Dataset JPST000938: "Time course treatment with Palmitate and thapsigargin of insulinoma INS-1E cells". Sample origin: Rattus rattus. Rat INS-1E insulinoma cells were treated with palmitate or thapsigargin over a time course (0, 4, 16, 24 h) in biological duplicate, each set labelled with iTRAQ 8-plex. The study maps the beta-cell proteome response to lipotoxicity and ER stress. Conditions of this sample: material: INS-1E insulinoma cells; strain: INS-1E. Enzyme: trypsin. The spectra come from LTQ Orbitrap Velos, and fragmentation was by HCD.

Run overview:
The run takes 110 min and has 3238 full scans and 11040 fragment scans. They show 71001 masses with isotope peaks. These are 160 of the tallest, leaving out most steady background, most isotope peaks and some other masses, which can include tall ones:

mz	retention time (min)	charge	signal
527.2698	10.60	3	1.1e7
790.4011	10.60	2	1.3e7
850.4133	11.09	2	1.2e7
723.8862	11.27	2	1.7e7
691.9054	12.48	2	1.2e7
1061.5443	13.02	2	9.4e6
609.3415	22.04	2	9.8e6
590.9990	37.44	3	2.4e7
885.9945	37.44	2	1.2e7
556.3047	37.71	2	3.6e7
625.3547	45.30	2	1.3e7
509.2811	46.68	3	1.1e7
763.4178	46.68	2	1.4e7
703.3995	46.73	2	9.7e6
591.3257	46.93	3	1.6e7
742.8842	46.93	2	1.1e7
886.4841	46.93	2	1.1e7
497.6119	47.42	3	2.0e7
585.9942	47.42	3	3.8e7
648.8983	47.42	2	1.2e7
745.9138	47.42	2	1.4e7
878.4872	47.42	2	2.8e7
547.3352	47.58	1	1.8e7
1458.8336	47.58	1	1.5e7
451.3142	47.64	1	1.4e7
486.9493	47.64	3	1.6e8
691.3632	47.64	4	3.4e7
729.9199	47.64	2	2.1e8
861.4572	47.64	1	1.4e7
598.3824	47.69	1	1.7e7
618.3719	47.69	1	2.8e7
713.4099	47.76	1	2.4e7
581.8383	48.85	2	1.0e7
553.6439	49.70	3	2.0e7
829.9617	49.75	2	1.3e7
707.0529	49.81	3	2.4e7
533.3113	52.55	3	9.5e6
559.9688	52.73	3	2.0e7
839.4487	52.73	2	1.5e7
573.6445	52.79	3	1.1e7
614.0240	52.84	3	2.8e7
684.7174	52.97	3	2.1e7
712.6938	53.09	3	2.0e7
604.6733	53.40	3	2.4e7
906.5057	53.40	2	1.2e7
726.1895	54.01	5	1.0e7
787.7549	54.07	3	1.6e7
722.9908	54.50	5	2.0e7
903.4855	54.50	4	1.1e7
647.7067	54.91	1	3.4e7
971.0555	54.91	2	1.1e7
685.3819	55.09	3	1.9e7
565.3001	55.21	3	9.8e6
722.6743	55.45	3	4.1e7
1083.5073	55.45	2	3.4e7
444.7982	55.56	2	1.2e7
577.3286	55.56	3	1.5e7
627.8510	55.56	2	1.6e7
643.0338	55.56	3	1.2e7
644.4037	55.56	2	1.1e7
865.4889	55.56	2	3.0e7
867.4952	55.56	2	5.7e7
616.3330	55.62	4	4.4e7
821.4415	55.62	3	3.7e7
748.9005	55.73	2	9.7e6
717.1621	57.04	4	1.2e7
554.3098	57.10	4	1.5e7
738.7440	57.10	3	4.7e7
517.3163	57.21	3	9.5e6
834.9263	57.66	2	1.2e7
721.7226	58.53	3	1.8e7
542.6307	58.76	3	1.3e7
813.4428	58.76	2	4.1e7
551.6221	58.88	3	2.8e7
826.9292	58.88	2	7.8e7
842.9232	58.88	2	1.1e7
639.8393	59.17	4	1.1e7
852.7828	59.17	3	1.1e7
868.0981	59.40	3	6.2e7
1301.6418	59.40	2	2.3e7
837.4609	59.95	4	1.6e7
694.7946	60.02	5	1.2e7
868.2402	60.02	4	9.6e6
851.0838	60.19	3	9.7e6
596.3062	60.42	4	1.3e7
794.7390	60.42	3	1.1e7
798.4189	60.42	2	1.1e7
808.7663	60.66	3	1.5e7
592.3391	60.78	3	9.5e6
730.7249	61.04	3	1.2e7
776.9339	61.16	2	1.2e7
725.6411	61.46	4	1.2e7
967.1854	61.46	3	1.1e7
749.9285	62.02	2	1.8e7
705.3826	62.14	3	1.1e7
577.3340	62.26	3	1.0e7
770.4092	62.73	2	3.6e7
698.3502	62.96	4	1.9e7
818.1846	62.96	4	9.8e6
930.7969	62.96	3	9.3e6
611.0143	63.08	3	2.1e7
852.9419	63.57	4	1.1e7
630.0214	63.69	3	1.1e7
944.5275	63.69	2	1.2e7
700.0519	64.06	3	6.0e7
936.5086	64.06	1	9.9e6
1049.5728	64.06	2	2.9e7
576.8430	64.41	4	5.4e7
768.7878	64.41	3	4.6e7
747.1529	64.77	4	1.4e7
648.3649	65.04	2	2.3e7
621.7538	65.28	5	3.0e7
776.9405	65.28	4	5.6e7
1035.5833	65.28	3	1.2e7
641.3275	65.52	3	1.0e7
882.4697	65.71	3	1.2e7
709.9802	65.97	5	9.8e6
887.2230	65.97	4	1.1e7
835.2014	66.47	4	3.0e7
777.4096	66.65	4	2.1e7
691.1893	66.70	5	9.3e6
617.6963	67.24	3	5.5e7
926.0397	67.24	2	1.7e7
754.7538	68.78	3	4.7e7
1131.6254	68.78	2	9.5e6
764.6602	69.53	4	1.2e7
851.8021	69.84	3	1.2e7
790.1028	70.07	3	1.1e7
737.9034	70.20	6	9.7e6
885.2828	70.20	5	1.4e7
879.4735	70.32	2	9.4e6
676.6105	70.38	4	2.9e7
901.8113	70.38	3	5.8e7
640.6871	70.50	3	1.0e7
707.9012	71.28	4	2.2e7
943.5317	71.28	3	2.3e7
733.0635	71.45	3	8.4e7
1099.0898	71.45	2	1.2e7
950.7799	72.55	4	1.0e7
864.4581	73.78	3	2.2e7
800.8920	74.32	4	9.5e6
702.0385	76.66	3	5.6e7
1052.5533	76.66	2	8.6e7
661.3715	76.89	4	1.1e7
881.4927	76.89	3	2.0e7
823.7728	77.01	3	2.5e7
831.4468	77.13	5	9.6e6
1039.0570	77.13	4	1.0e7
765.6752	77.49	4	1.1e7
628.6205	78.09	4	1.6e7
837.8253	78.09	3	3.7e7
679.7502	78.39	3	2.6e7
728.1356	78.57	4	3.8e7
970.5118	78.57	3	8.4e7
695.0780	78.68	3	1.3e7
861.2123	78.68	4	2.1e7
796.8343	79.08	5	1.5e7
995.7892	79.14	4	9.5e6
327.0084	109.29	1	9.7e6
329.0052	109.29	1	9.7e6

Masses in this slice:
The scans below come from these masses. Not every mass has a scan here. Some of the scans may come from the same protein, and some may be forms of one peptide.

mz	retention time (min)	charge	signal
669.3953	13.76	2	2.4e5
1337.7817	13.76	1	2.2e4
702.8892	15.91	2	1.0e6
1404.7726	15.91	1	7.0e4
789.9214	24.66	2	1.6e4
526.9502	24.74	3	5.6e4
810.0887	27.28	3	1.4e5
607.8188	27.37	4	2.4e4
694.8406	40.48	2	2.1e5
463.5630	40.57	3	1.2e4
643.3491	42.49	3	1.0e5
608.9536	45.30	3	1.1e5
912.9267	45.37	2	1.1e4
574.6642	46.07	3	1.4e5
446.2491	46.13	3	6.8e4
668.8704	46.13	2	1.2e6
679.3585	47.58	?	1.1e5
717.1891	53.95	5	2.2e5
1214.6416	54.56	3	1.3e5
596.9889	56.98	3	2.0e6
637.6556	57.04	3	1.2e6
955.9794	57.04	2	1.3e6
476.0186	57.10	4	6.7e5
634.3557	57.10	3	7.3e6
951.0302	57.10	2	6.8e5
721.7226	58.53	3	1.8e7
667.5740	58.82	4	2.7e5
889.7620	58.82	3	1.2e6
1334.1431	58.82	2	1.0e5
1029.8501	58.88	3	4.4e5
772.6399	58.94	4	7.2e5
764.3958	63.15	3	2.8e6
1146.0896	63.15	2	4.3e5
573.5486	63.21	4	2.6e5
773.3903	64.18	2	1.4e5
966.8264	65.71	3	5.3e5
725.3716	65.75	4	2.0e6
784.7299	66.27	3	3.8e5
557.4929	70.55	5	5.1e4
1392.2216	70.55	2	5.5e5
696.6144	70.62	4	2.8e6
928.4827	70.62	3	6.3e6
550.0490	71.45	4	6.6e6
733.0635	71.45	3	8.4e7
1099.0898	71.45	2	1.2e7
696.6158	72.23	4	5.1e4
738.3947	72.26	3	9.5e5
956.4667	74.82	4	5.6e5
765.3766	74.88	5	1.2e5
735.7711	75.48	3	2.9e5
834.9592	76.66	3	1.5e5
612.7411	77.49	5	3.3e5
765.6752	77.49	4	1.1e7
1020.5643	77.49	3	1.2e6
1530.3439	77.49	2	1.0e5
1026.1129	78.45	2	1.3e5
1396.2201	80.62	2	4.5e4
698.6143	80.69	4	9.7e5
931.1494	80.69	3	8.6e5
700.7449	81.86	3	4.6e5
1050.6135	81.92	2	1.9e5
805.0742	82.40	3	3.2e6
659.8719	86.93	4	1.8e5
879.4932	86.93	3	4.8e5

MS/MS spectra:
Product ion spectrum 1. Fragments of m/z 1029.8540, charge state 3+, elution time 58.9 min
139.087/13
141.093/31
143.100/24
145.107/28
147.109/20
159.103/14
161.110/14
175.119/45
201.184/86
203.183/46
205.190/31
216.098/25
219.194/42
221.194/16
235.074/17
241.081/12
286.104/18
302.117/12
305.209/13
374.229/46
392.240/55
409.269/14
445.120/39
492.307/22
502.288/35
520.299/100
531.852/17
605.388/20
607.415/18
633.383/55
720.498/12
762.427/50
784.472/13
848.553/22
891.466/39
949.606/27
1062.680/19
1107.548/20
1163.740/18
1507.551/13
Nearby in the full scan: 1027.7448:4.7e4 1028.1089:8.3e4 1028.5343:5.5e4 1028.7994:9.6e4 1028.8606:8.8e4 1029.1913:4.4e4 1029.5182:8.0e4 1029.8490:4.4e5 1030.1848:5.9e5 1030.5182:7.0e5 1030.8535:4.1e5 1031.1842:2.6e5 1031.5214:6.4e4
Fragment matches:
mz,ion
175.119,y1
607.415,y2
720.498,y3
848.553,y4
949.606,y5
1062.680,y6
531.852,y6^2
1163.740,y7
392.240,b1
520.299,b2
633.383,b3
762.427,b4
891.466,b5
1107.548,b7
502.288,b2-18
492.307,a2
605.388,a3
235.074,SM(+15.99) internal
305.209,whole tag
Best hit: (+304.21)-SQIEETDSM(+15.99)DFSSM(+15.99)TLTQIK(+304.21)R (0.99)

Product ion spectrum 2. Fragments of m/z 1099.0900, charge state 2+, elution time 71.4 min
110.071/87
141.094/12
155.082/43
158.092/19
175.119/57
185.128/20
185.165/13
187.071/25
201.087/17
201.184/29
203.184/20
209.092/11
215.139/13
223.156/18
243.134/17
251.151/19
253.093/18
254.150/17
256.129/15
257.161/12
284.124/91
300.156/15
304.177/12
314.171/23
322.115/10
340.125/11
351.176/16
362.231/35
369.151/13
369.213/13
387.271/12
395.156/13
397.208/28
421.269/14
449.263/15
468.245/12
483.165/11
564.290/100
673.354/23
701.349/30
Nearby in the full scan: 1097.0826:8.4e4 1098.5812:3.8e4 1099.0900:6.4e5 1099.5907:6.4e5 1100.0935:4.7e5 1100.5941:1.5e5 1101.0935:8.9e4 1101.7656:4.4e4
Fragment matches:
mz,ion
175.119,y1
387.271,y3
362.231,b1
449.263,b2
564.290,b3
701.349,b4
158.092,y1-17
257.161,y2-17
421.269,a2
673.354,a4
284.124,EPG internal
300.156,GEL internal
314.171,ELA internal
322.115,SDH-18 internal
340.125,SDH internal
397.208,LEPG internal
468.245,PGELA internal
110.071,immonium H
Best hit: (+304.21)-GSDHLASLEPGELAELVR (0.90)

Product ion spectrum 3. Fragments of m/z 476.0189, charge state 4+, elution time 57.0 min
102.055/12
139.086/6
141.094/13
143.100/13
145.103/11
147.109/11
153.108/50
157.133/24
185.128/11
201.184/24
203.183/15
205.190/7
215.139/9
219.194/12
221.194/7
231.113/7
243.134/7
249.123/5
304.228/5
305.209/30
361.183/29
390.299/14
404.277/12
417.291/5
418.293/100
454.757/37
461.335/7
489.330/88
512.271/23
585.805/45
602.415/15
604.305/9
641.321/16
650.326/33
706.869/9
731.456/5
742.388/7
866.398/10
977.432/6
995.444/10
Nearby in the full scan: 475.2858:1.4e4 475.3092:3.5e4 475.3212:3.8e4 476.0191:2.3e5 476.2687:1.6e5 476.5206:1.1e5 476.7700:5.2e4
Fragment matches:
mz,ion
361.183,y3
454.757,y5^2
512.271,y6^2
585.805,y7^2
650.326,y8^2
706.869,y9^2
742.388,y10^2
418.293,b1
489.330,b2
602.415,b3
731.456,b4
641.321,y8-18^2
390.299,a1
461.335,a2
157.133,AL-28 internal
185.128,AL internal
215.139,LE-28 internal
243.134,LE internal
102.055,immonium E
305.209,whole tag
Best hit: (+304.21)-IALEFDK(+304.21)DRAD (0.99)

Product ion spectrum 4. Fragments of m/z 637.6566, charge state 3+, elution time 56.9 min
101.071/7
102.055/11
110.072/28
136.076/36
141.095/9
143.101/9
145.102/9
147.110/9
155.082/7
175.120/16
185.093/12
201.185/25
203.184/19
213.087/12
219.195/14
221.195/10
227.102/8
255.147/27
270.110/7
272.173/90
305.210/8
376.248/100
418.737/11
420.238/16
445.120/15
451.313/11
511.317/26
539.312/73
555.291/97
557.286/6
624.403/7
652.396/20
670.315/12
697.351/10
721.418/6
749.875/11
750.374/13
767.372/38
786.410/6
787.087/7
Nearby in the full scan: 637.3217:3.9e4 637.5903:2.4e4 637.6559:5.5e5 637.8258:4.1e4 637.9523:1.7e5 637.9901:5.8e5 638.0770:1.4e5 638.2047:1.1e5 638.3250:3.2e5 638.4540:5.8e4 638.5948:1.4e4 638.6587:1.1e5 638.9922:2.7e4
Fragment matches:
mz,ion
175.120,y1
272.173,y2
555.291,y5
670.315,y6
767.372,y7
376.248,b1
539.312,b2
652.396,b3
255.147,y2-17
721.418,b4-18
511.317,a2
624.403,a3
155.082,GP internal
185.093,PD-28 internal
213.087,PD internal
227.102,PE internal
270.110,PDG internal
102.055,immonium E
136.076,immonium Y
305.210,whole tag
Best hit: (+304.21)-AYLSSGGGFPDGPEPR (0.99)

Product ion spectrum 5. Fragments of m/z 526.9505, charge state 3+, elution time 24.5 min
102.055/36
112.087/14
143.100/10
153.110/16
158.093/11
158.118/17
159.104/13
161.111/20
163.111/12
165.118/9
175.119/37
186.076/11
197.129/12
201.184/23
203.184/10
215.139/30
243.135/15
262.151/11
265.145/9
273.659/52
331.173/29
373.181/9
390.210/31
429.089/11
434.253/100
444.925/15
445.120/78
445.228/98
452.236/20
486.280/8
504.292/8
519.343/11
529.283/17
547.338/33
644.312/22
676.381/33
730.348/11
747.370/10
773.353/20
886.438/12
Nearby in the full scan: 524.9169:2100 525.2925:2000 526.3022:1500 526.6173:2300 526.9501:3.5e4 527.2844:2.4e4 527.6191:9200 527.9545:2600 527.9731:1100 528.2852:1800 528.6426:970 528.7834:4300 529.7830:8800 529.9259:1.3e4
Fragment matches:
mz,ion
175.119,y1
262.151,y2
390.210,y3
273.659,y4^2
331.173,y5^2
452.236,y7^2
434.253,b1
547.338,b2
676.381,b3
158.093,y1-17
373.181,y3-17
529.283,y4-17
265.145,y4-17^2
644.312,y5-17
773.353,y6-17
886.438,y7-17
519.343,a2
215.139,LE-28 internal
243.135,LE internal
102.055,immonium E
112.087,immonium R-17
Best hit: (+304.21)-ELELEDRQSR (0.99)

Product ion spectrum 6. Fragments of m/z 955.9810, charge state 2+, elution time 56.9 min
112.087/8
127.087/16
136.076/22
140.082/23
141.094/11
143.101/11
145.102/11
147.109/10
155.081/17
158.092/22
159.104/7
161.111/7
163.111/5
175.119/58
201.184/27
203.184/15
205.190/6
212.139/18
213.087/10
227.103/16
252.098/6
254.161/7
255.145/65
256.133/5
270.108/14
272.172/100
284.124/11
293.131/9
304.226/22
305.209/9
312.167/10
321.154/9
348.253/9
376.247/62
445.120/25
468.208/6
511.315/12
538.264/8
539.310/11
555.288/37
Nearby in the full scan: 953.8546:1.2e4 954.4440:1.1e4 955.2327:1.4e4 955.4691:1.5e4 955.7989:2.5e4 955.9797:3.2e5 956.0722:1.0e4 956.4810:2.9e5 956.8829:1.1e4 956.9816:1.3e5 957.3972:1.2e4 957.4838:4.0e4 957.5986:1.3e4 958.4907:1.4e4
Same neutral mass as scan 4, in a different charge state and at about the same time. The peaks in common include scan 4's b1, b2, y1, y2 and y5.
Fragment matches:
mz,ion
175.119,y1
272.172,y2
555.288,y5
376.247,b1
539.310,b2
158.092,y1-17
254.161,y2-18
255.145,y2-17
538.264,y5-17
348.253,a1
511.315,a2
127.087,GP-28 internal
155.081,GP internal
213.087,PD internal
227.103,PE internal
270.108,PDG internal
284.124,GPE internal
112.087,immonium R-17
136.076,immonium Y
305.209,whole tag
Best hit: (+304.21)-AYLSSGGGFPDGPEPR (0.90)

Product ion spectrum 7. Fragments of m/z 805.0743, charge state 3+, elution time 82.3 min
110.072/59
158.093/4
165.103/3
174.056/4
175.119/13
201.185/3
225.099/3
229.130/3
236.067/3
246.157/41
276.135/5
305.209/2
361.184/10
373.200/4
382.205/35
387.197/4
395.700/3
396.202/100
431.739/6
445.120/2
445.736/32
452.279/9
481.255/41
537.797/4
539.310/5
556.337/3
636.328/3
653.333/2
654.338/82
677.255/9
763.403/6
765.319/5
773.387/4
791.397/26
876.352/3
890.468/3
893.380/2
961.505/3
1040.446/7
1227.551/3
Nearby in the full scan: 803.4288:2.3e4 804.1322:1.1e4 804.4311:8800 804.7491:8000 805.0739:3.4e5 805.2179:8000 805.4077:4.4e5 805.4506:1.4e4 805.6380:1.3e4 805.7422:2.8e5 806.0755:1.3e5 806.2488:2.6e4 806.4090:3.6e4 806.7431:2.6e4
Fragment matches:
mz,ion
654.338,y4
791.397,y5
396.202,y5^2
890.468,y6
445.736,y6^2
636.328,y4-18
110.072,immonium H
Best hit: (+304.21)-QQQQSGNHPITVHC(+57.02)RYR (0.65)

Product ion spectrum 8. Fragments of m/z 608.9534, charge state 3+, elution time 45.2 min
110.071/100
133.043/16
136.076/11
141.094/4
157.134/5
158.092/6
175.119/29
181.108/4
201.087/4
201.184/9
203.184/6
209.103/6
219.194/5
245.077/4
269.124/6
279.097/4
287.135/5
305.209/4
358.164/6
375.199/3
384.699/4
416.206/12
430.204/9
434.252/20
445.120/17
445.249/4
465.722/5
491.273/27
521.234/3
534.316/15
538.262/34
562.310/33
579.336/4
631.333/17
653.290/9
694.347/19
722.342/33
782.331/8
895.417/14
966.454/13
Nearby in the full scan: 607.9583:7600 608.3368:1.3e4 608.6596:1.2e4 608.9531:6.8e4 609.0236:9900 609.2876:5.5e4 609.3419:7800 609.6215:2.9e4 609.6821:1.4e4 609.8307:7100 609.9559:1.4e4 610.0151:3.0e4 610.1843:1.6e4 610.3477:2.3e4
Fragment matches:
mz,ion
175.119,y1
375.199,y3
538.262,y4
653.290,y5
782.331,y6
895.417,y7
966.454,y8
434.252,b1
491.273,b2
562.310,b3
722.342,b4
430.204,b5^2
465.722,b6^2
158.092,y1-17
287.135,y2-17
521.234,y4-17
534.316,a3
694.347,a4
181.108,HA-28 internal
201.087,AE internal
209.103,HA internal
245.077,ED internal
279.097,DY internal
358.164,LED internal
110.071,immonium H
133.043,immonium C(cam)
136.076,immonium Y
305.209,whole tag
Best hit: (+304.21)-EGAC(+57.02)HALEDYAER (0.99)

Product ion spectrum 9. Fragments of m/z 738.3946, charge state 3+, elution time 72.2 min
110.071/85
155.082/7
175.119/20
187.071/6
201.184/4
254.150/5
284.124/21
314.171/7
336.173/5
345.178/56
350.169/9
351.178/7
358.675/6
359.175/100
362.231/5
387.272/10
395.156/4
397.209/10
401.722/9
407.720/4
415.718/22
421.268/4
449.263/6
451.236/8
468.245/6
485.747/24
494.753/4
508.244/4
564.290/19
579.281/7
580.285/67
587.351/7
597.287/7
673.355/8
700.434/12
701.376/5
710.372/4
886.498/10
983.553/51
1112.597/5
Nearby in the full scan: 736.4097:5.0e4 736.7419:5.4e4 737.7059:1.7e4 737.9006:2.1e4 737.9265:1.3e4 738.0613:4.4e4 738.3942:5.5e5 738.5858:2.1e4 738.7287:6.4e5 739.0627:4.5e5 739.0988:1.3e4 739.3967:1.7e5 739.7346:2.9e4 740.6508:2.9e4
Against scan 2, this peptide measures about 16.00 Da heavier. Recurring here: scan 2's b1, b2, b3, y1 and y3.
Fragment matches:
mz,ion
175.119,y1
387.272,y3
587.351,y5
700.434,y6
886.498,y8
983.553,y9
1112.597,y10
362.231,b1
449.263,b2
564.290,b3
359.175,b4^2
415.718,b5^2
451.236,b6^2
494.753,b7^2
350.169,b4-18^2
485.747,b7-18^2
421.268,a2
155.082,PG internal
187.071,GE internal
284.124,EPG internal
314.171,ELA internal
397.209,LEPG internal
468.245,PGELA internal
597.287,PGELAE internal
110.071,immonium H
Best hit: (+304.21)-GSDH(+15.99)LASLEPGELAELVR (0.70)

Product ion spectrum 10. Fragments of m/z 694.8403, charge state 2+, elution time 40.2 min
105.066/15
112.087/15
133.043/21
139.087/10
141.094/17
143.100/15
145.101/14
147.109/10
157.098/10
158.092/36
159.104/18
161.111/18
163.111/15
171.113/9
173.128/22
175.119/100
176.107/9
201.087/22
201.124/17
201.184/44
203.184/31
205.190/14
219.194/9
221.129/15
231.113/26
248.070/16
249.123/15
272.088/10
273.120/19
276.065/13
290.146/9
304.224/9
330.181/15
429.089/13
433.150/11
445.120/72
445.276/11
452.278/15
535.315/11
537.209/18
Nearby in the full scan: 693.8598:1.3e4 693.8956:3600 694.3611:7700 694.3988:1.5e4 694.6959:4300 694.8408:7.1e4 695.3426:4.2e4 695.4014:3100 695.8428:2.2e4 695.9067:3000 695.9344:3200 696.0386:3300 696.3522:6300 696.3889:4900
Fragment matches:
mz,ion
175.119,y1
290.146,y2
537.209,y4
452.278,b1
158.092,y1-17
273.120,y2-17
433.150,y3-17
535.315,b2-18
112.087,immonium R-17
133.043,immonium C(cam)
Best hit: (+304.21)-FTVAESC(+57.02)DR (0.99)

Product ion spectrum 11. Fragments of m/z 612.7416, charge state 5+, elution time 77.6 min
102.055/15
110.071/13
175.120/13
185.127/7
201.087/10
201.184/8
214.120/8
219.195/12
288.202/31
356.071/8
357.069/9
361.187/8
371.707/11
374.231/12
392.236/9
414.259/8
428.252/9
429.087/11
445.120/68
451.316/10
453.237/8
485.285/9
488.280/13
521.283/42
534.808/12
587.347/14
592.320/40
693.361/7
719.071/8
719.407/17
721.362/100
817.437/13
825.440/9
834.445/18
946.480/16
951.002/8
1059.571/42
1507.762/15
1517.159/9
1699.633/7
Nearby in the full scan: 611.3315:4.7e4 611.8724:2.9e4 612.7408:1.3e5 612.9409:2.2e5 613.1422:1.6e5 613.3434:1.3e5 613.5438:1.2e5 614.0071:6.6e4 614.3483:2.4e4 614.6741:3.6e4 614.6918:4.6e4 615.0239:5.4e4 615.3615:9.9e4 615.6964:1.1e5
Fragment matches:
mz,ion
175.120,y1
288.202,y2
488.280,y4
587.347,y5
817.437,y7
946.480,y8
1059.571,y9
719.071,y17^3
521.283,b2
592.320,b3
721.362,b4
834.445,b5
693.361,a4
185.127,LA internal
201.087,EA internal
214.120,AAA internal
102.055,immonium E
110.071,immonium H
719.407,y17^3 isotope
Best hit: (+304.21)-SEAELAAALGDK(+304.21)HVLETEVAELR (0.99)

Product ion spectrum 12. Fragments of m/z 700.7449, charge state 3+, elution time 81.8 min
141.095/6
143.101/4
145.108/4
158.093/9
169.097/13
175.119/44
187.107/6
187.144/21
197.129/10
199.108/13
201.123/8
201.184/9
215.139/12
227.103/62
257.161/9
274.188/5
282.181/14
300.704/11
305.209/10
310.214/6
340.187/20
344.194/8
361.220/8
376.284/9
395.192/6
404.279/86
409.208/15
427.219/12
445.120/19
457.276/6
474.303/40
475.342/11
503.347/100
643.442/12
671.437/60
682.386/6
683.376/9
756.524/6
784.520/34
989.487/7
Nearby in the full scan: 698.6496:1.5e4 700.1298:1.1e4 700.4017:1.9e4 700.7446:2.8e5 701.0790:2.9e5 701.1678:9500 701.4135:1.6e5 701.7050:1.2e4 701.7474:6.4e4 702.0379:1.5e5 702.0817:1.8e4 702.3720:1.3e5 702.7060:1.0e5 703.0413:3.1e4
Fragment matches:
mz,ion
175.119,y1
274.188,y2
361.220,y3
474.303,y4
989.487,y9
404.279,b1
503.347,b2
671.437,b4
784.520,b5
158.093,y1-17
257.161,y2-17
344.194,y3-17
457.276,y4-17
682.386,y6-18
683.376,y6-17
376.284,a1
643.442,a4
756.524,a5
169.097,PA internal
187.107,SV internal
187.144,IT-28 internal
197.129,VP internal
199.108,PE-28 internal
201.123,LS internal
215.139,IT internal
227.103,PE internal
282.181,PAL internal
340.187,PEI internal
427.219,PEIS internal
305.209,whole tag
Best hit: (+304.21)-VVPALITLSSDPEISVR (0.99)

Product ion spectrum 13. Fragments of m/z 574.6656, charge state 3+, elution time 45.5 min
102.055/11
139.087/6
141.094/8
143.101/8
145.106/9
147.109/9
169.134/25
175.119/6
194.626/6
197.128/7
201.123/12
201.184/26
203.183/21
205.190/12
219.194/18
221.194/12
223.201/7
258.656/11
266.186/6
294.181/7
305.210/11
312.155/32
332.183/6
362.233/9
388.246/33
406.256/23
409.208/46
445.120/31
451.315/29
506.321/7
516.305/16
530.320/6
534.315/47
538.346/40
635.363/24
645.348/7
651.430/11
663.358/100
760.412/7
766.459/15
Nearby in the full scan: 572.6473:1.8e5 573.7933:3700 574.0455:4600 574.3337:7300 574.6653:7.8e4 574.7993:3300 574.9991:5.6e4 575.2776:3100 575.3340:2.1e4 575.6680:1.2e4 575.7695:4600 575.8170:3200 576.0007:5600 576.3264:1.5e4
Fragment matches:
mz,ion
451.315,y1
538.346,y2
651.430,y3
766.459,y4
530.320,y7^2
406.256,b1
534.315,b2
663.358,b3
760.412,b4
516.305,b2-18
645.348,b3-18
506.321,a2
635.363,a3
169.134,PV-28 internal
197.128,PV internal
201.123,LS internal
294.181,PPV internal
312.155,PVD internal
409.208,PPVD internal
102.055,immonium E
305.210,whole tag
Best hit: (+304.21)-TQEPPVDLSK(+304.21) (0.99)

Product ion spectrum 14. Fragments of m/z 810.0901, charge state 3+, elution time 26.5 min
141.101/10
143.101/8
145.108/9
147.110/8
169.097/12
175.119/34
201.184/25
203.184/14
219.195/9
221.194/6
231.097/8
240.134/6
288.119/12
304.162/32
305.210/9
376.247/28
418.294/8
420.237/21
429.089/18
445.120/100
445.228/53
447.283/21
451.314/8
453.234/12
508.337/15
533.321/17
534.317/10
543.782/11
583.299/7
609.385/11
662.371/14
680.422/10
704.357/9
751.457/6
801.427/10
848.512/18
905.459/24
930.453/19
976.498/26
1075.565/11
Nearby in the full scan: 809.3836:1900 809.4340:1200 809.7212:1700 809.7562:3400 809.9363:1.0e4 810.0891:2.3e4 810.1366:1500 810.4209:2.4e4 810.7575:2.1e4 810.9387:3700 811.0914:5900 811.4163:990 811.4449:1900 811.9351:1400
Fragment matches:
mz,ion
451.314,y1
508.337,y2
609.385,y3
680.422,y4
751.457,y5
848.512,y6
376.247,b1
447.283,b2
534.317,b3
662.371,b4
905.459,b6
976.498,b7
1075.565,b8
240.134,PAA internal
288.119,TEG internal
305.210,whole tag
Best hit: (+304.21)-AASQQDAVTEGAM(+15.99)PAATGK(+304.21) (0.99)

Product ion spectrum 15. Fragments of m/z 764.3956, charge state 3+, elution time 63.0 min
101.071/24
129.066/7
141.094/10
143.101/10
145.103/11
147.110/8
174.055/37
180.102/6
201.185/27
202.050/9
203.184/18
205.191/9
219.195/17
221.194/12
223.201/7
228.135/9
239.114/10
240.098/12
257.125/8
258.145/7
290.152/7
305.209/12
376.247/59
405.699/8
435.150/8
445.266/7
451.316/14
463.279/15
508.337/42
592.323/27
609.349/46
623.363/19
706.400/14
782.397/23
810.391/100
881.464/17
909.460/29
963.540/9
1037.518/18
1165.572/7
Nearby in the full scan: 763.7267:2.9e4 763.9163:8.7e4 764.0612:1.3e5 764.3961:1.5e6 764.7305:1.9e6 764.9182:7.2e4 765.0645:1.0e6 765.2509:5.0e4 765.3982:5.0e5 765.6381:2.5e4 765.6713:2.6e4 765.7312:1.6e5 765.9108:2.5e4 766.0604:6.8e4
Fragment matches:
mz,ion
451.316,y1
508.337,y2
623.363,y3
376.247,b1
463.279,b2
592.323,b3
810.391,b4
909.460,b5
1037.518,b6
1165.572,b7
706.400,y4-64
963.540,y7-64
445.266,b2-18
782.397,a4
881.464,a5
228.135,VQ internal
257.125,QQ internal
258.145,SGL internal
435.150,SEW(+31.99) internal
101.071,immonium Q
305.209,whole tag
Best hit: (+304.21)-ASEW(+31.99)VQQVSGLM(+15.99)DGK(+304.21) (0.90)

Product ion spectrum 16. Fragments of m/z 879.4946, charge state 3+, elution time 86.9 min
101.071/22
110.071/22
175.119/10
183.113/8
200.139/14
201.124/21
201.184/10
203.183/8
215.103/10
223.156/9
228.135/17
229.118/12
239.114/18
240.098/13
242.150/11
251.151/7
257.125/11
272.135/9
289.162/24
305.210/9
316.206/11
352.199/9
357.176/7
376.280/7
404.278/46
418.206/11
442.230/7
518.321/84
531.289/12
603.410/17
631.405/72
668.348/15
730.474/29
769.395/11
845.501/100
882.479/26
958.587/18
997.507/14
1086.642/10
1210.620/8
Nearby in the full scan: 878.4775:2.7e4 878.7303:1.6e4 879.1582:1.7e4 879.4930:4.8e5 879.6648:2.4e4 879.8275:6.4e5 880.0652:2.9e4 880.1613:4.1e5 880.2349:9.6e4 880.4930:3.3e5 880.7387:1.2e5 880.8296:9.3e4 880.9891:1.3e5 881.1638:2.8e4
Fragment matches:
mz,ion
175.119,y1
289.162,y2
418.206,y3
531.289,y4
668.348,y5
769.395,y6
882.479,y7
997.507,y8
1210.620,y10
404.278,b1
518.321,b2
631.405,b3
730.474,b4
845.501,b5
958.587,b6
1086.642,b7
272.135,y2-17
603.410,a3
200.139,NI-28 internal
201.124,DL-28 internal
215.103,VD internal
223.156,HI-28 internal
228.135,NI internal
229.118,DL internal
239.114,TH internal
242.150,LQ internal
251.151,HI internal
257.125,QQ internal
352.199,LTH internal
357.176,DLQ internal
442.230,NIVD internal
101.071,immonium Q
110.071,immonium H
305.210,whole tag
Best hit: (+304.21)-VNIVDLQQVINVDLTHIENR (0.99)

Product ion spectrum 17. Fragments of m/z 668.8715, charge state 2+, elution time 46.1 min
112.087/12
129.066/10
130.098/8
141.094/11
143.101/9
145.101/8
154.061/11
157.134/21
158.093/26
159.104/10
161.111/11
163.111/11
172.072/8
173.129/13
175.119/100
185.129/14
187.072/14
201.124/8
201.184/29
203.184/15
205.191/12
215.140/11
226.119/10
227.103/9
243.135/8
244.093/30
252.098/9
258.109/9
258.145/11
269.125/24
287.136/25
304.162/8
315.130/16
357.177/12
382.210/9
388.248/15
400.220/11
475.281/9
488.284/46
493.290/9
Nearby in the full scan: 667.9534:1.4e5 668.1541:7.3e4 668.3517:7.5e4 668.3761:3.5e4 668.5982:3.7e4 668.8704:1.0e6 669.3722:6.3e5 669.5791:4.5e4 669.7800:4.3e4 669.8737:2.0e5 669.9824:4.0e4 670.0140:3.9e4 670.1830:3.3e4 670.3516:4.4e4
Fragment matches:
mz,ion
175.119,y1
304.162,y2
488.284,y4
493.290,b2
158.093,y1-17
287.136,y2-17
400.220,y3-17
357.177,y7-18^2
475.281,b2-18
244.093,GAD internal
258.109,ADA internal
258.145,SLG internal
315.130,GADA internal
112.087,immonium R-17
Best hit: (+304.21)-TSLGADALER (0.90)

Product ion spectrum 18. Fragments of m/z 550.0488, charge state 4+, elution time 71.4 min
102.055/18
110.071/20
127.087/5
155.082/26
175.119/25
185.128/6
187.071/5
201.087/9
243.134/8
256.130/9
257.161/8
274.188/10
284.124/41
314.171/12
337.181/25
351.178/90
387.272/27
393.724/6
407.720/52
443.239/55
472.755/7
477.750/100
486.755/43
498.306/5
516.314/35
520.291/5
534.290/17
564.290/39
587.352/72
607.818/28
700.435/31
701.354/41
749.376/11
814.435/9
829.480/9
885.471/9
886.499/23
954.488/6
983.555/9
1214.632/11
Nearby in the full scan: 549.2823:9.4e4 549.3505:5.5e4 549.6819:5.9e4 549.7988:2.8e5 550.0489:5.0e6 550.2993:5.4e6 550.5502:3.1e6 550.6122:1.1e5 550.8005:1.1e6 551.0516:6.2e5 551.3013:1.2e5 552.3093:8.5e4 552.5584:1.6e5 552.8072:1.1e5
Same neutral mass as scan 2, at another charge and at about the same time. The peaks in common include scan 2's b3, b4, y1 and y3.
Fragment matches:
mz,ion
175.119,y1
274.188,y2
387.272,y3
516.314,y4
587.352,y5
700.435,y6
829.480,y7
886.499,y8
983.555,y9
564.290,b3
701.354,b4
351.178,b4^2
814.435,b5
407.720,b5^2
885.471,b6
443.239,b6^2
486.755,b7^2
1214.632,b9
607.818,b9^2
749.376,b12^2
257.161,y2-17
498.306,y4-18
954.488,b7-18
477.750,b7-18^2
534.290,b8-18^2
127.087,PG-28 internal
155.082,PG internal
185.128,LA internal
187.071,GE internal
201.087,AE internal
243.134,LE internal
284.124,EPG internal
314.171,ELA internal
102.055,immonium E
110.071,immonium H
Best hit: (+304.21)-GSDHLASLEPGELAELVR (0.99)

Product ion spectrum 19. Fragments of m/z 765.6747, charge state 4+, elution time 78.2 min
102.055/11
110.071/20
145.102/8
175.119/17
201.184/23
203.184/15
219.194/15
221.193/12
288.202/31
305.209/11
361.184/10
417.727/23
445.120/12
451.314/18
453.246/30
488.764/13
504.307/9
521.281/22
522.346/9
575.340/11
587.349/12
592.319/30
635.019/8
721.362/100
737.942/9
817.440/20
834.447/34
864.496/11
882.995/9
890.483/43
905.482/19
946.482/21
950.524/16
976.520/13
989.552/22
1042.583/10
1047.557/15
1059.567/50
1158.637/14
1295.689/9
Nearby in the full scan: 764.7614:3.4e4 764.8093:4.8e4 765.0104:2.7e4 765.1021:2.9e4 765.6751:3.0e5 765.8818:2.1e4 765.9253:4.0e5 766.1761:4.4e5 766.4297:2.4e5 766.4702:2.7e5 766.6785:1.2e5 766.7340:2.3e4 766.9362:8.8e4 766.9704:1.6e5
The same neutral mass as scan 11, in a different charge state. Shared peaks include scan 11's b4, b5, y1, y2, y5, y7, y8 and y9.
Fragment matches:
mz,ion
175.119,y1
288.202,y2
587.349,y5
817.440,y7
946.482,y8
1059.567,y9
1158.637,y10
1295.689,y11
864.496,y12^2
950.524,y14^2
1042.583,y16^2
521.281,b2
592.319,b3
721.362,b4
834.447,b5
905.482,b6
976.520,b7
1047.557,b8
882.995,b12^2
102.055,immonium E
110.071,immonium H
305.209,whole tag
Best hit: (+304.21)-SEAELAAALGDK(+304.21)HVLETEVAELR (0.99)

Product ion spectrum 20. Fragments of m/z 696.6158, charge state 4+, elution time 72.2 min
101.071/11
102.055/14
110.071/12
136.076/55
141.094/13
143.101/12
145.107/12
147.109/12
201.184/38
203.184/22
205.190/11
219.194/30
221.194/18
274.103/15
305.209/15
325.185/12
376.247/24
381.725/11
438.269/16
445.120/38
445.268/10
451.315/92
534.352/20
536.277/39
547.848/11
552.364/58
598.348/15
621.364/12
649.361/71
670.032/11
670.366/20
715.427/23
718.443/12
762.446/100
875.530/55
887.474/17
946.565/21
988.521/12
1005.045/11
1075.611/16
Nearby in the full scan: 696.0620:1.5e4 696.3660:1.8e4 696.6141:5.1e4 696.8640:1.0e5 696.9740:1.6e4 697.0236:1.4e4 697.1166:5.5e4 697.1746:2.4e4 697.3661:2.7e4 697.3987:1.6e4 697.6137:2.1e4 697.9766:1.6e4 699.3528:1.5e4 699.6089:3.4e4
Fragment matches:
mz,ion
451.315,y1
552.364,y2
715.427,y3
887.474,y5
988.521,y6
376.247,b1
536.277,b2
649.361,b3
762.446,b4
875.530,b5
946.565,b6
1075.611,b7
534.352,y2-18
621.364,a3
274.103,TGD internal
102.055,immonium E
136.076,immonium Y
305.209,whole tag
Best hit: (+304.21)-AC(+57.02)LLIAEM(+15.99)SSAGSLATGDYTK(+304.21) (0.99)

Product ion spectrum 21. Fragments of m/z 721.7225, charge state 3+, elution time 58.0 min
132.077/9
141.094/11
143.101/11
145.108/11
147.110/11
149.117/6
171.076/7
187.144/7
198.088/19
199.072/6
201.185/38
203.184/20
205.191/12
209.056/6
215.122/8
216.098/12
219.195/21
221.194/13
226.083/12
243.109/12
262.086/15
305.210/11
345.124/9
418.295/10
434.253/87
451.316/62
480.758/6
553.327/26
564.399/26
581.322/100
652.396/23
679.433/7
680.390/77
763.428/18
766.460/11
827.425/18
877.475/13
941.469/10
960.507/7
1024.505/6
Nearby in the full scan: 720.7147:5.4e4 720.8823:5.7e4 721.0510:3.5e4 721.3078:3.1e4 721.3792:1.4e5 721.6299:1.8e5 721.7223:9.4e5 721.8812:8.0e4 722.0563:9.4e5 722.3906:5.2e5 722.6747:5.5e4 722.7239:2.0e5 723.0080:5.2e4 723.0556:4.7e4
Fragment matches:
mz,ion
451.316,y1
564.399,y2
679.433,y3
766.460,y4
434.253,b1
581.322,b2
680.390,b3
827.425,b4
941.469,b5
763.428,b4-64
877.475,b5-64
1024.505,b6-18
553.327,a2
652.396,a3
198.088,NT-18 internal
216.098,NT internal
243.109,NQ internal
262.086,M(+15.99)N internal
305.210,whole tag
Best hit: (+304.21)-EFVM(+15.99)NTINQSDIK(+304.21) (0.99)

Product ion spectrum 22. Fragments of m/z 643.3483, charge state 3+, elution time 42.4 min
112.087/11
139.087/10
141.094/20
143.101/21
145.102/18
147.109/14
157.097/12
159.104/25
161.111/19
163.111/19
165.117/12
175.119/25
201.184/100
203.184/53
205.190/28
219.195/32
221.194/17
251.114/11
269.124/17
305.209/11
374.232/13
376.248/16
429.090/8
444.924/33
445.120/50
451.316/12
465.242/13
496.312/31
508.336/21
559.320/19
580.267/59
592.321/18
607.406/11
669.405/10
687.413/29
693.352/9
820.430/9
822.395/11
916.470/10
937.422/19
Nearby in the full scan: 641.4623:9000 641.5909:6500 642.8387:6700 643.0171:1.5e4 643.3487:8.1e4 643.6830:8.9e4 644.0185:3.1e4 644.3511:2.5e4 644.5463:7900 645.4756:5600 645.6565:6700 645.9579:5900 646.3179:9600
Fragment matches:
mz,ion
451.316,y1
508.336,y2
607.406,y3
496.312,y6^2
465.242,b1
580.267,b2
693.352,b3
822.395,b4
937.422,b5
112.087,immonium R-17
305.209,whole tag
Best hit: (+304.21)-C(+57.02)DLEDERVVGK(+304.21) (0.99)

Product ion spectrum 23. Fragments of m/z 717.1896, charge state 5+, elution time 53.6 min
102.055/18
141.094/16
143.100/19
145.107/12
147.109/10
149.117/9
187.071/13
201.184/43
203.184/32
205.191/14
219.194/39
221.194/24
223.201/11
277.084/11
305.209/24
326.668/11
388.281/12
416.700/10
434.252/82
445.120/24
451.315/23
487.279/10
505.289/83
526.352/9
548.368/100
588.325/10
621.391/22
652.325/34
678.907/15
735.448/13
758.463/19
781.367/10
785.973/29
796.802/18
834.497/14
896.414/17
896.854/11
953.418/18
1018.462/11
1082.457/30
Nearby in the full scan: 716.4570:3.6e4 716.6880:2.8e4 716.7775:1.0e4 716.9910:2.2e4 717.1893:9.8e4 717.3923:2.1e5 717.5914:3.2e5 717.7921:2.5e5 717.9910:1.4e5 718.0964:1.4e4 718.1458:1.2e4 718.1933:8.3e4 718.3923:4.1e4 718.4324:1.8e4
Fragment matches:
mz,ion
451.315,y1
548.368,y2
526.352,y4^2
434.252,b1
505.289,b2
652.325,b3
781.367,b4
953.418,b6
1082.457,b7
487.279,b2-18
588.325,b3-64
1018.462,b7-64
187.071,GE internal
277.084,M(+15.99)E internal
102.055,immonium E
305.209,whole tag
Best hit: (+304.21)-EAM(+15.99)EDGEIDGN(+0.98)K(+304.21)VTLDWAK(+304.21)PK(+304.21) selected as M+2 (0.80); alternatively (+304.21)-EAM(+15.99)EDGEIDGNK(+304.21)VTLDWAK(+304.21)PK(+304.21) selected as M+3 (0.10)

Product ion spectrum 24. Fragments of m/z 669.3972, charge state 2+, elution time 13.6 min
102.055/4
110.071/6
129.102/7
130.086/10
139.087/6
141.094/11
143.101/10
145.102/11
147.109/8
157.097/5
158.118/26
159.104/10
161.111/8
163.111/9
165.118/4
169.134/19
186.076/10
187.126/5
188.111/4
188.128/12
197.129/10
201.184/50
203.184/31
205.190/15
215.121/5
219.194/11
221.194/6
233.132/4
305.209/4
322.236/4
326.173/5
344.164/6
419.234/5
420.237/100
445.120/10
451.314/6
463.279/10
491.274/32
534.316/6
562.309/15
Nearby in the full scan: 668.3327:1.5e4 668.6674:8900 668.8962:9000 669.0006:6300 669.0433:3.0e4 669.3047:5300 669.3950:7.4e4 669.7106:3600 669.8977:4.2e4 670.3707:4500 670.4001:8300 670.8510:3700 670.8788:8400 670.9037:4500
Fragment matches:
mz,ion
451.314,y1
420.237,b1
491.274,b2
562.309,b3
463.279,a2
534.316,a3
326.173,PVE internal
102.055,immonium E
305.209,whole tag
Best hit: (+304.21)-DAAPVEK(+304.21) (0.98)

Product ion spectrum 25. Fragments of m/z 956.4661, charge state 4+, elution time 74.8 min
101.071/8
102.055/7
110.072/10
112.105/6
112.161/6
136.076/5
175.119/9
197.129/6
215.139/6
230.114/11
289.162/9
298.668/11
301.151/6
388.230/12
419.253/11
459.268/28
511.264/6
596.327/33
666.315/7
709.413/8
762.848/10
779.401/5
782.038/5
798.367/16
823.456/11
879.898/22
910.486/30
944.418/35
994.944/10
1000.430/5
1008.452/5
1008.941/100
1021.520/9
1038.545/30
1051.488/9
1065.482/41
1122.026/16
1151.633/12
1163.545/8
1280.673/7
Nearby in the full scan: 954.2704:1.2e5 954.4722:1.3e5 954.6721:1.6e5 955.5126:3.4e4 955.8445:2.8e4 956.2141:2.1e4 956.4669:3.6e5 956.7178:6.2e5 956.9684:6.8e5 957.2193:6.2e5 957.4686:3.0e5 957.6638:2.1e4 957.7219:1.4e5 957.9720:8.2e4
Fragment matches:
mz,ion
175.119,y1
289.162,y2
388.230,y3
459.268,y4
596.327,y5
298.668,y5^2
709.413,y6
823.456,y7
910.486,y8
1038.545,y9
1151.633,y10
1280.673,y11
419.253,b1
666.315,b3
779.401,b4
762.848,b10^2
798.367,b11^2
879.898,b12^2
944.418,b13^2
1008.941,b14^2
1065.482,b15^2
1122.026,b16^2
1021.520,y9-17
511.264,y9-17^2
1000.430,b14-17^2
1163.545,b17-18^2
197.129,LT-18 internal
215.139,LT internal
230.114,TQ internal
301.151,TQA internal
101.071,immonium Q
102.055,immonium E
110.072,immonium H
136.076,immonium Y
Best hit: (+304.21)-NSC(+57.02)ISEEERDAYEELLTQAEIQSNIHAVNR (0.99)

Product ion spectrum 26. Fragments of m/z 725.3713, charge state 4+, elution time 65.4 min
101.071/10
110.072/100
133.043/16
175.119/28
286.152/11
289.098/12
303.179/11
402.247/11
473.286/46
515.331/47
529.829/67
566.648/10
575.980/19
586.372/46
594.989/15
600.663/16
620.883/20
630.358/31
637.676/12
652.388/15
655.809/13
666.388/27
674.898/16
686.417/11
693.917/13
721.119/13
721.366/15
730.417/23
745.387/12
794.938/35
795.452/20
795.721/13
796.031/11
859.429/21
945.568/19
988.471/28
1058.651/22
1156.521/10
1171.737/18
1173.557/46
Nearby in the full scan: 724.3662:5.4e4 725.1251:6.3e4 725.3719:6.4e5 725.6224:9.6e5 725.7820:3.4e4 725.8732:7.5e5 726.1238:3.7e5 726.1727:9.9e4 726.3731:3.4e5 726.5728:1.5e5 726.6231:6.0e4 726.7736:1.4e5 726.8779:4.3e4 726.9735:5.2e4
Fragment matches:
mz,ion
175.119,y1
303.179,y2
402.247,y3
515.331,y4
630.358,y5
745.387,y6
859.429,y7
988.471,y8
1173.557,y10
655.809,y11^2
945.568,b5
473.286,b5^2
1058.651,b6
529.829,b6^2
1171.737,b7
586.372,b7^2
666.388,b8^2
730.417,b9^2
794.938,b10^2
575.980,b11^3
594.989,b12^3
637.676,b13^3
286.152,y2-17
1156.521,y10-17
686.417,b3-17
721.119,prec-17^4
289.098,C(+57.02)Q internal
101.071,immonium Q
110.072,immonium H
133.043,immonium C(cam)
721.366,prec-17^4 isotope
795.452,b10^2 isotope
Best hit: (+304.21)-LREIELLC(+57.02)QEHGQENDDLVQR (0.99)

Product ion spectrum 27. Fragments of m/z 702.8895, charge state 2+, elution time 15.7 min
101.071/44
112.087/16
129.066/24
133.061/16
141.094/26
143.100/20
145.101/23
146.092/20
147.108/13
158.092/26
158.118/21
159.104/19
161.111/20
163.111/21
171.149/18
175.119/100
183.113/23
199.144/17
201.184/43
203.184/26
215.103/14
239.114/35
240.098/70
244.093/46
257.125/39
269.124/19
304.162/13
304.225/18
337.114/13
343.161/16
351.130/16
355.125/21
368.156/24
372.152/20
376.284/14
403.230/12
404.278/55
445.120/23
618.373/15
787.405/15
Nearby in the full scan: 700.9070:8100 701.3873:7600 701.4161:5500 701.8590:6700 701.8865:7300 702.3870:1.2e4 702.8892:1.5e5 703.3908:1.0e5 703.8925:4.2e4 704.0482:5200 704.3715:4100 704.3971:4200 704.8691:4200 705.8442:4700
Fragment matches:
mz,ion
175.119,y1
304.162,y2
403.230,y3
787.405,y6
404.278,b1
618.373,b3
158.092,y1-17
376.284,a1
343.161,VDQ internal
372.152,DQQ internal
101.071,immonium Q
112.087,immonium R-17
Best hit: (+304.21)-VVDQQQVER (0.99)

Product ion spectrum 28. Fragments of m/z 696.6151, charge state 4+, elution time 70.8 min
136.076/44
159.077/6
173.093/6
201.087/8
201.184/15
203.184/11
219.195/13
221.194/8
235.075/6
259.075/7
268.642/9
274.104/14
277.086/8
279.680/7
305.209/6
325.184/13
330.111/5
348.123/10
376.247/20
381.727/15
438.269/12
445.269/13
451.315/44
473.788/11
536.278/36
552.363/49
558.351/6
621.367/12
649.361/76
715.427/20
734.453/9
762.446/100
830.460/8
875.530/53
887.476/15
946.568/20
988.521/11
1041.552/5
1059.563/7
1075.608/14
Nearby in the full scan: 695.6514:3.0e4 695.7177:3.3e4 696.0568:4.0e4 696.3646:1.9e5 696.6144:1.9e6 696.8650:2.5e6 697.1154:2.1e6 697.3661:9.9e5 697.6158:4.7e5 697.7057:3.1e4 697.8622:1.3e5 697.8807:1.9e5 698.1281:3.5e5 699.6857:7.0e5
Same precursor as scan 20. Shared peaks include that scan's b5, b6, b7, y1, y2, y3, y5 and y6.
Fragment matches:
mz,ion
451.315,y1
552.363,y2
715.427,y3
830.460,y4
887.476,y5
988.521,y6
1059.563,y7
376.247,b1
536.278,b2
649.361,b3
762.446,b4
875.530,b5
946.568,b6
1075.608,b7
1041.552,y7-18
621.367,a3
734.453,a4
159.077,SA internal
173.093,AT internal
201.087,AE internal
235.075,M(+15.99)S internal
259.075,EM(+15.99)-18 internal
274.104,TGD internal
277.086,EM(+15.99) internal
330.111,AEM(+15.99)-18 internal
348.123,AEM(+15.99) internal
136.076,immonium Y
305.209,whole tag
Best hit: (+304.21)-AC(+57.02)LLIAEM(+15.99)SSAGSLATGDYTK(+304.21) (0.99)

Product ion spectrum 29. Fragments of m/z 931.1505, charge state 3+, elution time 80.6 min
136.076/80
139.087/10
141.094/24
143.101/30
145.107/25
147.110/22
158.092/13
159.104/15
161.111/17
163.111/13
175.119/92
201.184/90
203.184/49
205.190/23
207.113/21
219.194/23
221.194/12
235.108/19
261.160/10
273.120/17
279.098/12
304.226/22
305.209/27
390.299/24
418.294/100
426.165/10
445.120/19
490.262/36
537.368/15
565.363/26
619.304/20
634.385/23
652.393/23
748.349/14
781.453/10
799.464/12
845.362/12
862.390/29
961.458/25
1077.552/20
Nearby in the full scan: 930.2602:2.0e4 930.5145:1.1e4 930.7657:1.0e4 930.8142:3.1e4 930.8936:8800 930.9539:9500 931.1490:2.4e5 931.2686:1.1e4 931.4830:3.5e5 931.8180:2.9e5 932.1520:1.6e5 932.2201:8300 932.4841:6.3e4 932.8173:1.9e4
Fragment matches:
mz,ion
175.119,y1
490.262,y4
619.304,y5
748.349,y6
862.390,y7
961.458,y8
418.294,b1
565.363,b2
652.393,b3
799.464,b4
1077.552,b6
158.092,y1-17
273.120,y2-17
845.362,y7-17
634.385,b3-18
781.453,b4-18
390.299,a1
537.368,a2
207.113,FS-28 internal
235.108,FS internal
279.098,YD internal
426.165,FYD internal
136.076,immonium Y
305.209,whole tag
Best hit: (+304.21)-LFSFYDYASK(+304.21)VNEESLDR (0.99)

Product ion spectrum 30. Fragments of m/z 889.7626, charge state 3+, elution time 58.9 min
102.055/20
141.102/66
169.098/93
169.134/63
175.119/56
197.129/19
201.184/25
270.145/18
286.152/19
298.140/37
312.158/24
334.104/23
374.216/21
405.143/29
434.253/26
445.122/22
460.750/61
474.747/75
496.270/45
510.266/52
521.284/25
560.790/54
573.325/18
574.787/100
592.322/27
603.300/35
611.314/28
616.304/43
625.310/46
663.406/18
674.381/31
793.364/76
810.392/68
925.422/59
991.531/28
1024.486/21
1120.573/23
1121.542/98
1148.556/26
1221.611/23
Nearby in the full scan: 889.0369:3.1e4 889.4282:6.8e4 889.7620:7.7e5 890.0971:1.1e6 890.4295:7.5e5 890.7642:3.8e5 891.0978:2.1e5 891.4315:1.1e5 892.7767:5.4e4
Fragment matches:
mz,ion
175.119,y1
374.216,y3
521.284,y4
592.322,y5
810.392,y6
925.422,y7
1024.486,y8
1121.542,y9
434.253,b1
474.747,b5^2
510.266,b6^2
1148.556,b7
574.787,b7^2
625.310,b8^2
286.152,y2-17
793.364,y6-17
573.325,b2-17
674.381,b3-17
616.304,b8-18^2
663.406,a3
1120.573,a7
141.102,PA-28 internal
169.098,PA internal
169.134,PV-28 internal
197.129,PV internal
270.145,TPA internal
298.140,PAE internal
312.158,PVD internal
334.104,DW(+31.99) internal
405.143,DW(+31.99)A internal
102.055,immonium E
Best hit: (+304.21)-ERTPC(+57.02)AETPAEPVDW(+31.99)AFAQR (0.90)

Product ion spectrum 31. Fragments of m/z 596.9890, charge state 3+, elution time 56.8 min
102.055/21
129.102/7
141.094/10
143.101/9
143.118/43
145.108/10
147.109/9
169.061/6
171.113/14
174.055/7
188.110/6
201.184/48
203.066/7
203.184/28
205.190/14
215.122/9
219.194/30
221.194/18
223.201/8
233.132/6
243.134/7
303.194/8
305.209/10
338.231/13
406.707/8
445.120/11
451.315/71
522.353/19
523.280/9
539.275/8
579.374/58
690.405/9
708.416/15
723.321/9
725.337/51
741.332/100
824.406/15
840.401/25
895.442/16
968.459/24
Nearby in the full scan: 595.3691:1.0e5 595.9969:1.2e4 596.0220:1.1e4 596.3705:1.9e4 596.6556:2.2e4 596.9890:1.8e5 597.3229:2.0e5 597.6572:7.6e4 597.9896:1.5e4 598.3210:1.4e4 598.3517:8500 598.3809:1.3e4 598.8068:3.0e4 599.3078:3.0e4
Fragment matches: none made
Best hit: no reliable match

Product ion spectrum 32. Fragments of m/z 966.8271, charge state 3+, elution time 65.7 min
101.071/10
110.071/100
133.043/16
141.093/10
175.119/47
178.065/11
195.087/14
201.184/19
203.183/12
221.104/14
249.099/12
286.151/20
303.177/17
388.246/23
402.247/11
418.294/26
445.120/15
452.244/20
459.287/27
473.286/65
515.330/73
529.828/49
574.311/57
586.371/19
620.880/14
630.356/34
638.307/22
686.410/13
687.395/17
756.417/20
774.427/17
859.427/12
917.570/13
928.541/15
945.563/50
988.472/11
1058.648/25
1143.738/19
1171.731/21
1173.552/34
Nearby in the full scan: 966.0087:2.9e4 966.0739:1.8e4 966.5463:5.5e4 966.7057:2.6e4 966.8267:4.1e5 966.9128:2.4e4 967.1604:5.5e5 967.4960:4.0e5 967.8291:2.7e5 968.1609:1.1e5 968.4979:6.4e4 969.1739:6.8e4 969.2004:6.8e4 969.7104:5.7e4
Same neutral mass as scan 26, in a different charge state and at about the same time. Shared peaks include that scan's y1, y2, y3, y4, y5, y7, y8 and y10.
Fragment matches:
mz,ion
175.119,y1
303.177,y2
402.247,y3
515.330,y4
630.356,y5
859.427,y7
988.472,y8
1173.552,y10
418.294,b1
945.563,b5
473.286,b5^2
1058.648,b6
529.828,b6^2
1171.731,b7
586.371,b7^2
286.151,y2-17
686.410,b3-17
928.541,b5-17
917.570,a5
1143.738,a7
195.087,HG internal
101.071,immonium Q
110.071,immonium H
133.043,immonium C(cam)
Best hit: (+304.21)-LREIELLC(+57.02)QEHGQENDDLVQR (0.99)

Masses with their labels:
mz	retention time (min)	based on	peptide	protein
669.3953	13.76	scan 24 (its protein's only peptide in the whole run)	(+304.21)-DAAPVEK(+304.21)	Anapc1 (rests on one peptide)
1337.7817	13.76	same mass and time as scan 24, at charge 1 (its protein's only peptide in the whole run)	(+304.21)-DAAPVEK(+304.21)	Anapc1 (rests on one peptide)
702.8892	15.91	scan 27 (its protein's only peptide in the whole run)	(+304.21)-VVDQQQVER	Atrx (rests on one peptide)
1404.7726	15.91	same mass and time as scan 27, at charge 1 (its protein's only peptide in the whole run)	(+304.21)-VVDQQQVER	Atrx (rests on one peptide)
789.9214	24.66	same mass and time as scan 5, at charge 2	(+304.21)-ELELEDRQSR	Mical3
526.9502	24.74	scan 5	(+304.21)-ELELEDRQSR	Mical3
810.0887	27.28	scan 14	(+304.21)-AASQQDAVTEGAM(+15.99)PAATGK(+304.21)	Mybbp1a
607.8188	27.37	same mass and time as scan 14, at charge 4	(+304.21)-AASQQDAVTEGAM(+15.99)PAATGK(+304.21)	Mybbp1a
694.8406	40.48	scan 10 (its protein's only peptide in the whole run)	(+304.21)-FTVAESC(+57.02)DR	Tle3 (rests on one peptide)
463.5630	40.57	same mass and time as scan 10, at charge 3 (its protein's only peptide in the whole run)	(+304.21)-FTVAESC(+57.02)DR	Tle3 (rests on one peptide)
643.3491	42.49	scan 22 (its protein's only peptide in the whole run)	(+304.21)-C(+57.02)DLEDERVVGK(+304.21)	Rap1a (or a close relative) (rests on one peptide)
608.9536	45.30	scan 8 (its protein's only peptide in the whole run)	(+304.21)-EGAC(+57.02)HALEDYAER	Mettl25b (rests on one peptide)
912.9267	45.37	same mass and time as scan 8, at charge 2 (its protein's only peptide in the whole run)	(+304.21)-EGAC(+57.02)HALEDYAER	Mettl25b (rests on one peptide)
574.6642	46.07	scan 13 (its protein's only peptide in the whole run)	(+304.21)-TQEPPVDLSK(+304.21)	Myl6bl1 (rests on one peptide)
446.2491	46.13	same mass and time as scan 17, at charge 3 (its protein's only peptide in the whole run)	(+304.21)-TSLGADALER	Parp12 (rests on one peptide)
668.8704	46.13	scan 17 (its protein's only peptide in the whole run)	(+304.21)-TSLGADALER	Parp12 (rests on one peptide)
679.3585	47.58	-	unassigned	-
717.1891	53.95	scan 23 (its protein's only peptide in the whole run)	(+304.21)-EAM(+15.99)EDGEIDGN(+0.98)K(+304.21)VTLDWAK(+304.21)PK(+304.21) selected as M+2 (uncertain)	Ncl (rests on one peptide)
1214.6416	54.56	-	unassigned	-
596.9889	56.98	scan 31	unassigned	-
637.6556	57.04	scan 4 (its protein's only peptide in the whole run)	(+304.21)-AYLSSGGGFPDGPEPR	Arvcf (rests on one peptide)
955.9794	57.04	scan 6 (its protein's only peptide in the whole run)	(+304.21)-AYLSSGGGFPDGPEPR	Arvcf (rests on one peptide)
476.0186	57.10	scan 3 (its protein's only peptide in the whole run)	(+304.21)-IALEFDK(+304.21)DRAD	Lactb (rests on one peptide)
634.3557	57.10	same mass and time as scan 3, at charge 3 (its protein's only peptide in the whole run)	(+304.21)-IALEFDK(+304.21)DRAD	Lactb (rests on one peptide)
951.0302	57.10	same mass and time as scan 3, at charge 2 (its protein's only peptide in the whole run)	(+304.21)-IALEFDK(+304.21)DRAD	Lactb (rests on one peptide)
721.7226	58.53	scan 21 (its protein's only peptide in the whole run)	(+304.21)-EFVM(+15.99)NTINQSDIK(+304.21)	Pcf11 (rests on one peptide)
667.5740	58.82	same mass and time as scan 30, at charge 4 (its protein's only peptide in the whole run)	(+304.21)-ERTPC(+57.02)AETPAEPVDW(+31.99)AFAQR	Kif1a (rests on one peptide)
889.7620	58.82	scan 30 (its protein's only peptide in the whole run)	(+304.21)-ERTPC(+57.02)AETPAEPVDW(+31.99)AFAQR	Kif1a (rests on one peptide)
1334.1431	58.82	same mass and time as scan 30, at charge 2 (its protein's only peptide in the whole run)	(+304.21)-ERTPC(+57.02)AETPAEPVDW(+31.99)AFAQR	Kif1a (rests on one peptide)
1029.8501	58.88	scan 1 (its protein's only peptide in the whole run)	(+304.21)-SQIEETDSM(+15.99)DFSSM(+15.99)TLTQIK(+304.21)R	Hip1 (rests on one peptide)
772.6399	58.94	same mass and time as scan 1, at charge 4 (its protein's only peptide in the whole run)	(+304.21)-SQIEETDSM(+15.99)DFSSM(+15.99)TLTQIK(+304.21)R	Hip1 (rests on one peptide)
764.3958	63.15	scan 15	(+304.21)-ASEW(+31.99)VQQVSGLM(+15.99)DGK(+304.21)	Aars1
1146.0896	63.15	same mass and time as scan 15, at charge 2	(+304.21)-ASEW(+31.99)VQQVSGLM(+15.99)DGK(+304.21)	Aars1
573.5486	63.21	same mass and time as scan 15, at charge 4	(+304.21)-ASEW(+31.99)VQQVSGLM(+15.99)DGK(+304.21)	Aars1
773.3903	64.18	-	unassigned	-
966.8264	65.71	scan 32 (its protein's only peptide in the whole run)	(+304.21)-LREIELLC(+57.02)QEHGQENDDLVQR	Mapre2 (rests on one peptide)
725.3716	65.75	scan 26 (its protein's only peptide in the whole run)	(+304.21)-LREIELLC(+57.02)QEHGQENDDLVQR	Mapre2 (rests on one peptide)
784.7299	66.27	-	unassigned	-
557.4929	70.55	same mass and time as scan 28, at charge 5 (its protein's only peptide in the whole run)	(+304.21)-AC(+57.02)LLIAEM(+15.99)SSAGSLATGDYTK(+304.21)	Umps (rests on one peptide)
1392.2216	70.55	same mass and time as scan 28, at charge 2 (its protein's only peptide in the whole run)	(+304.21)-AC(+57.02)LLIAEM(+15.99)SSAGSLATGDYTK(+304.21)	Umps (rests on one peptide)
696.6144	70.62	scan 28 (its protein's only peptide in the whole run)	(+304.21)-AC(+57.02)LLIAEM(+15.99)SSAGSLATGDYTK(+304.21)	Umps (rests on one peptide)
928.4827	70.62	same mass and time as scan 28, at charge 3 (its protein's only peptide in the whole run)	(+304.21)-AC(+57.02)LLIAEM(+15.99)SSAGSLATGDYTK(+304.21)	Umps (rests on one peptide)
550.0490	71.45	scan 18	(+304.21)-GSDHLASLEPGELAELVR	Nans
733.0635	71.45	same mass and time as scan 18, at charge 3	(+304.21)-GSDHLASLEPGELAELVR	Nans
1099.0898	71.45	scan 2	(+304.21)-GSDHLASLEPGELAELVR	Nans
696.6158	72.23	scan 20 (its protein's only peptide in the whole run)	(+304.21)-AC(+57.02)LLIAEM(+15.99)SSAGSLATGDYTK(+304.21)	Umps (rests on one peptide)
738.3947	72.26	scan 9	(+304.21)-GSDH(+15.99)LASLEPGELAELVR (uncertain)	Nans, if the peptide is right
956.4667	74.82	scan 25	(+304.21)-NSC(+57.02)ISEEERDAYEELLTQAEIQSNIHAVNR	Iqgap2
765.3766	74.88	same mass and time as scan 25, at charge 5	(+304.21)-NSC(+57.02)ISEEERDAYEELLTQAEIQSNIHAVNR	Iqgap2
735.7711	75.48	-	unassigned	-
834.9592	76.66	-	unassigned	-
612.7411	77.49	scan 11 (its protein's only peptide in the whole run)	(+304.21)-SEAELAAALGDK(+304.21)HVLETEVAELR	Lmnb2 (rests on one peptide)
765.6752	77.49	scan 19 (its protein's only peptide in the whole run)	(+304.21)-SEAELAAALGDK(+304.21)HVLETEVAELR	Lmnb2 (rests on one peptide)
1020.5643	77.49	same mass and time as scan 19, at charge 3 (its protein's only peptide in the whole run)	(+304.21)-SEAELAAALGDK(+304.21)HVLETEVAELR	Lmnb2 (rests on one peptide)
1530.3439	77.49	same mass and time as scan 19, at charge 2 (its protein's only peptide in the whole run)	(+304.21)-SEAELAAALGDK(+304.21)HVLETEVAELR	Lmnb2 (rests on one peptide)
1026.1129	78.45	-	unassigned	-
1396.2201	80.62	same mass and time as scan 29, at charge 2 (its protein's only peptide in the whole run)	(+304.21)-LFSFYDYASK(+304.21)VNEESLDR	Abraxas2 (rests on one peptide)
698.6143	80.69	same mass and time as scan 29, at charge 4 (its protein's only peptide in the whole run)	(+304.21)-LFSFYDYASK(+304.21)VNEESLDR	Abraxas2 (rests on one peptide)
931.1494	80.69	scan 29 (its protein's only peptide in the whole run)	(+304.21)-LFSFYDYASK(+304.21)VNEESLDR	Abraxas2 (rests on one peptide)
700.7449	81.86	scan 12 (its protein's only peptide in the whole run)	(+304.21)-VVPALITLSSDPEISVR	Relch (rests on one peptide)
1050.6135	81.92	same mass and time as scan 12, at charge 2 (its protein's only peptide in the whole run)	(+304.21)-VVPALITLSSDPEISVR	Relch (rests on one peptide)
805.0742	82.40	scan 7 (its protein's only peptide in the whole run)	(+304.21)-QQQQSGNHPITVHC(+57.02)RYR (uncertain)	Ptpra, if the peptide is right (rests on one peptide)
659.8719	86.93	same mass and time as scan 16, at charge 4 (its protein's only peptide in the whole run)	(+304.21)-VNIVDLQQVINVDLTHIENR	Ufl1 (rests on one peptide)
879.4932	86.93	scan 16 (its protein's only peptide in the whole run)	(+304.21)-VNIVDLQQVINVDLTHIENR	Ufl1 (rests on one peptide)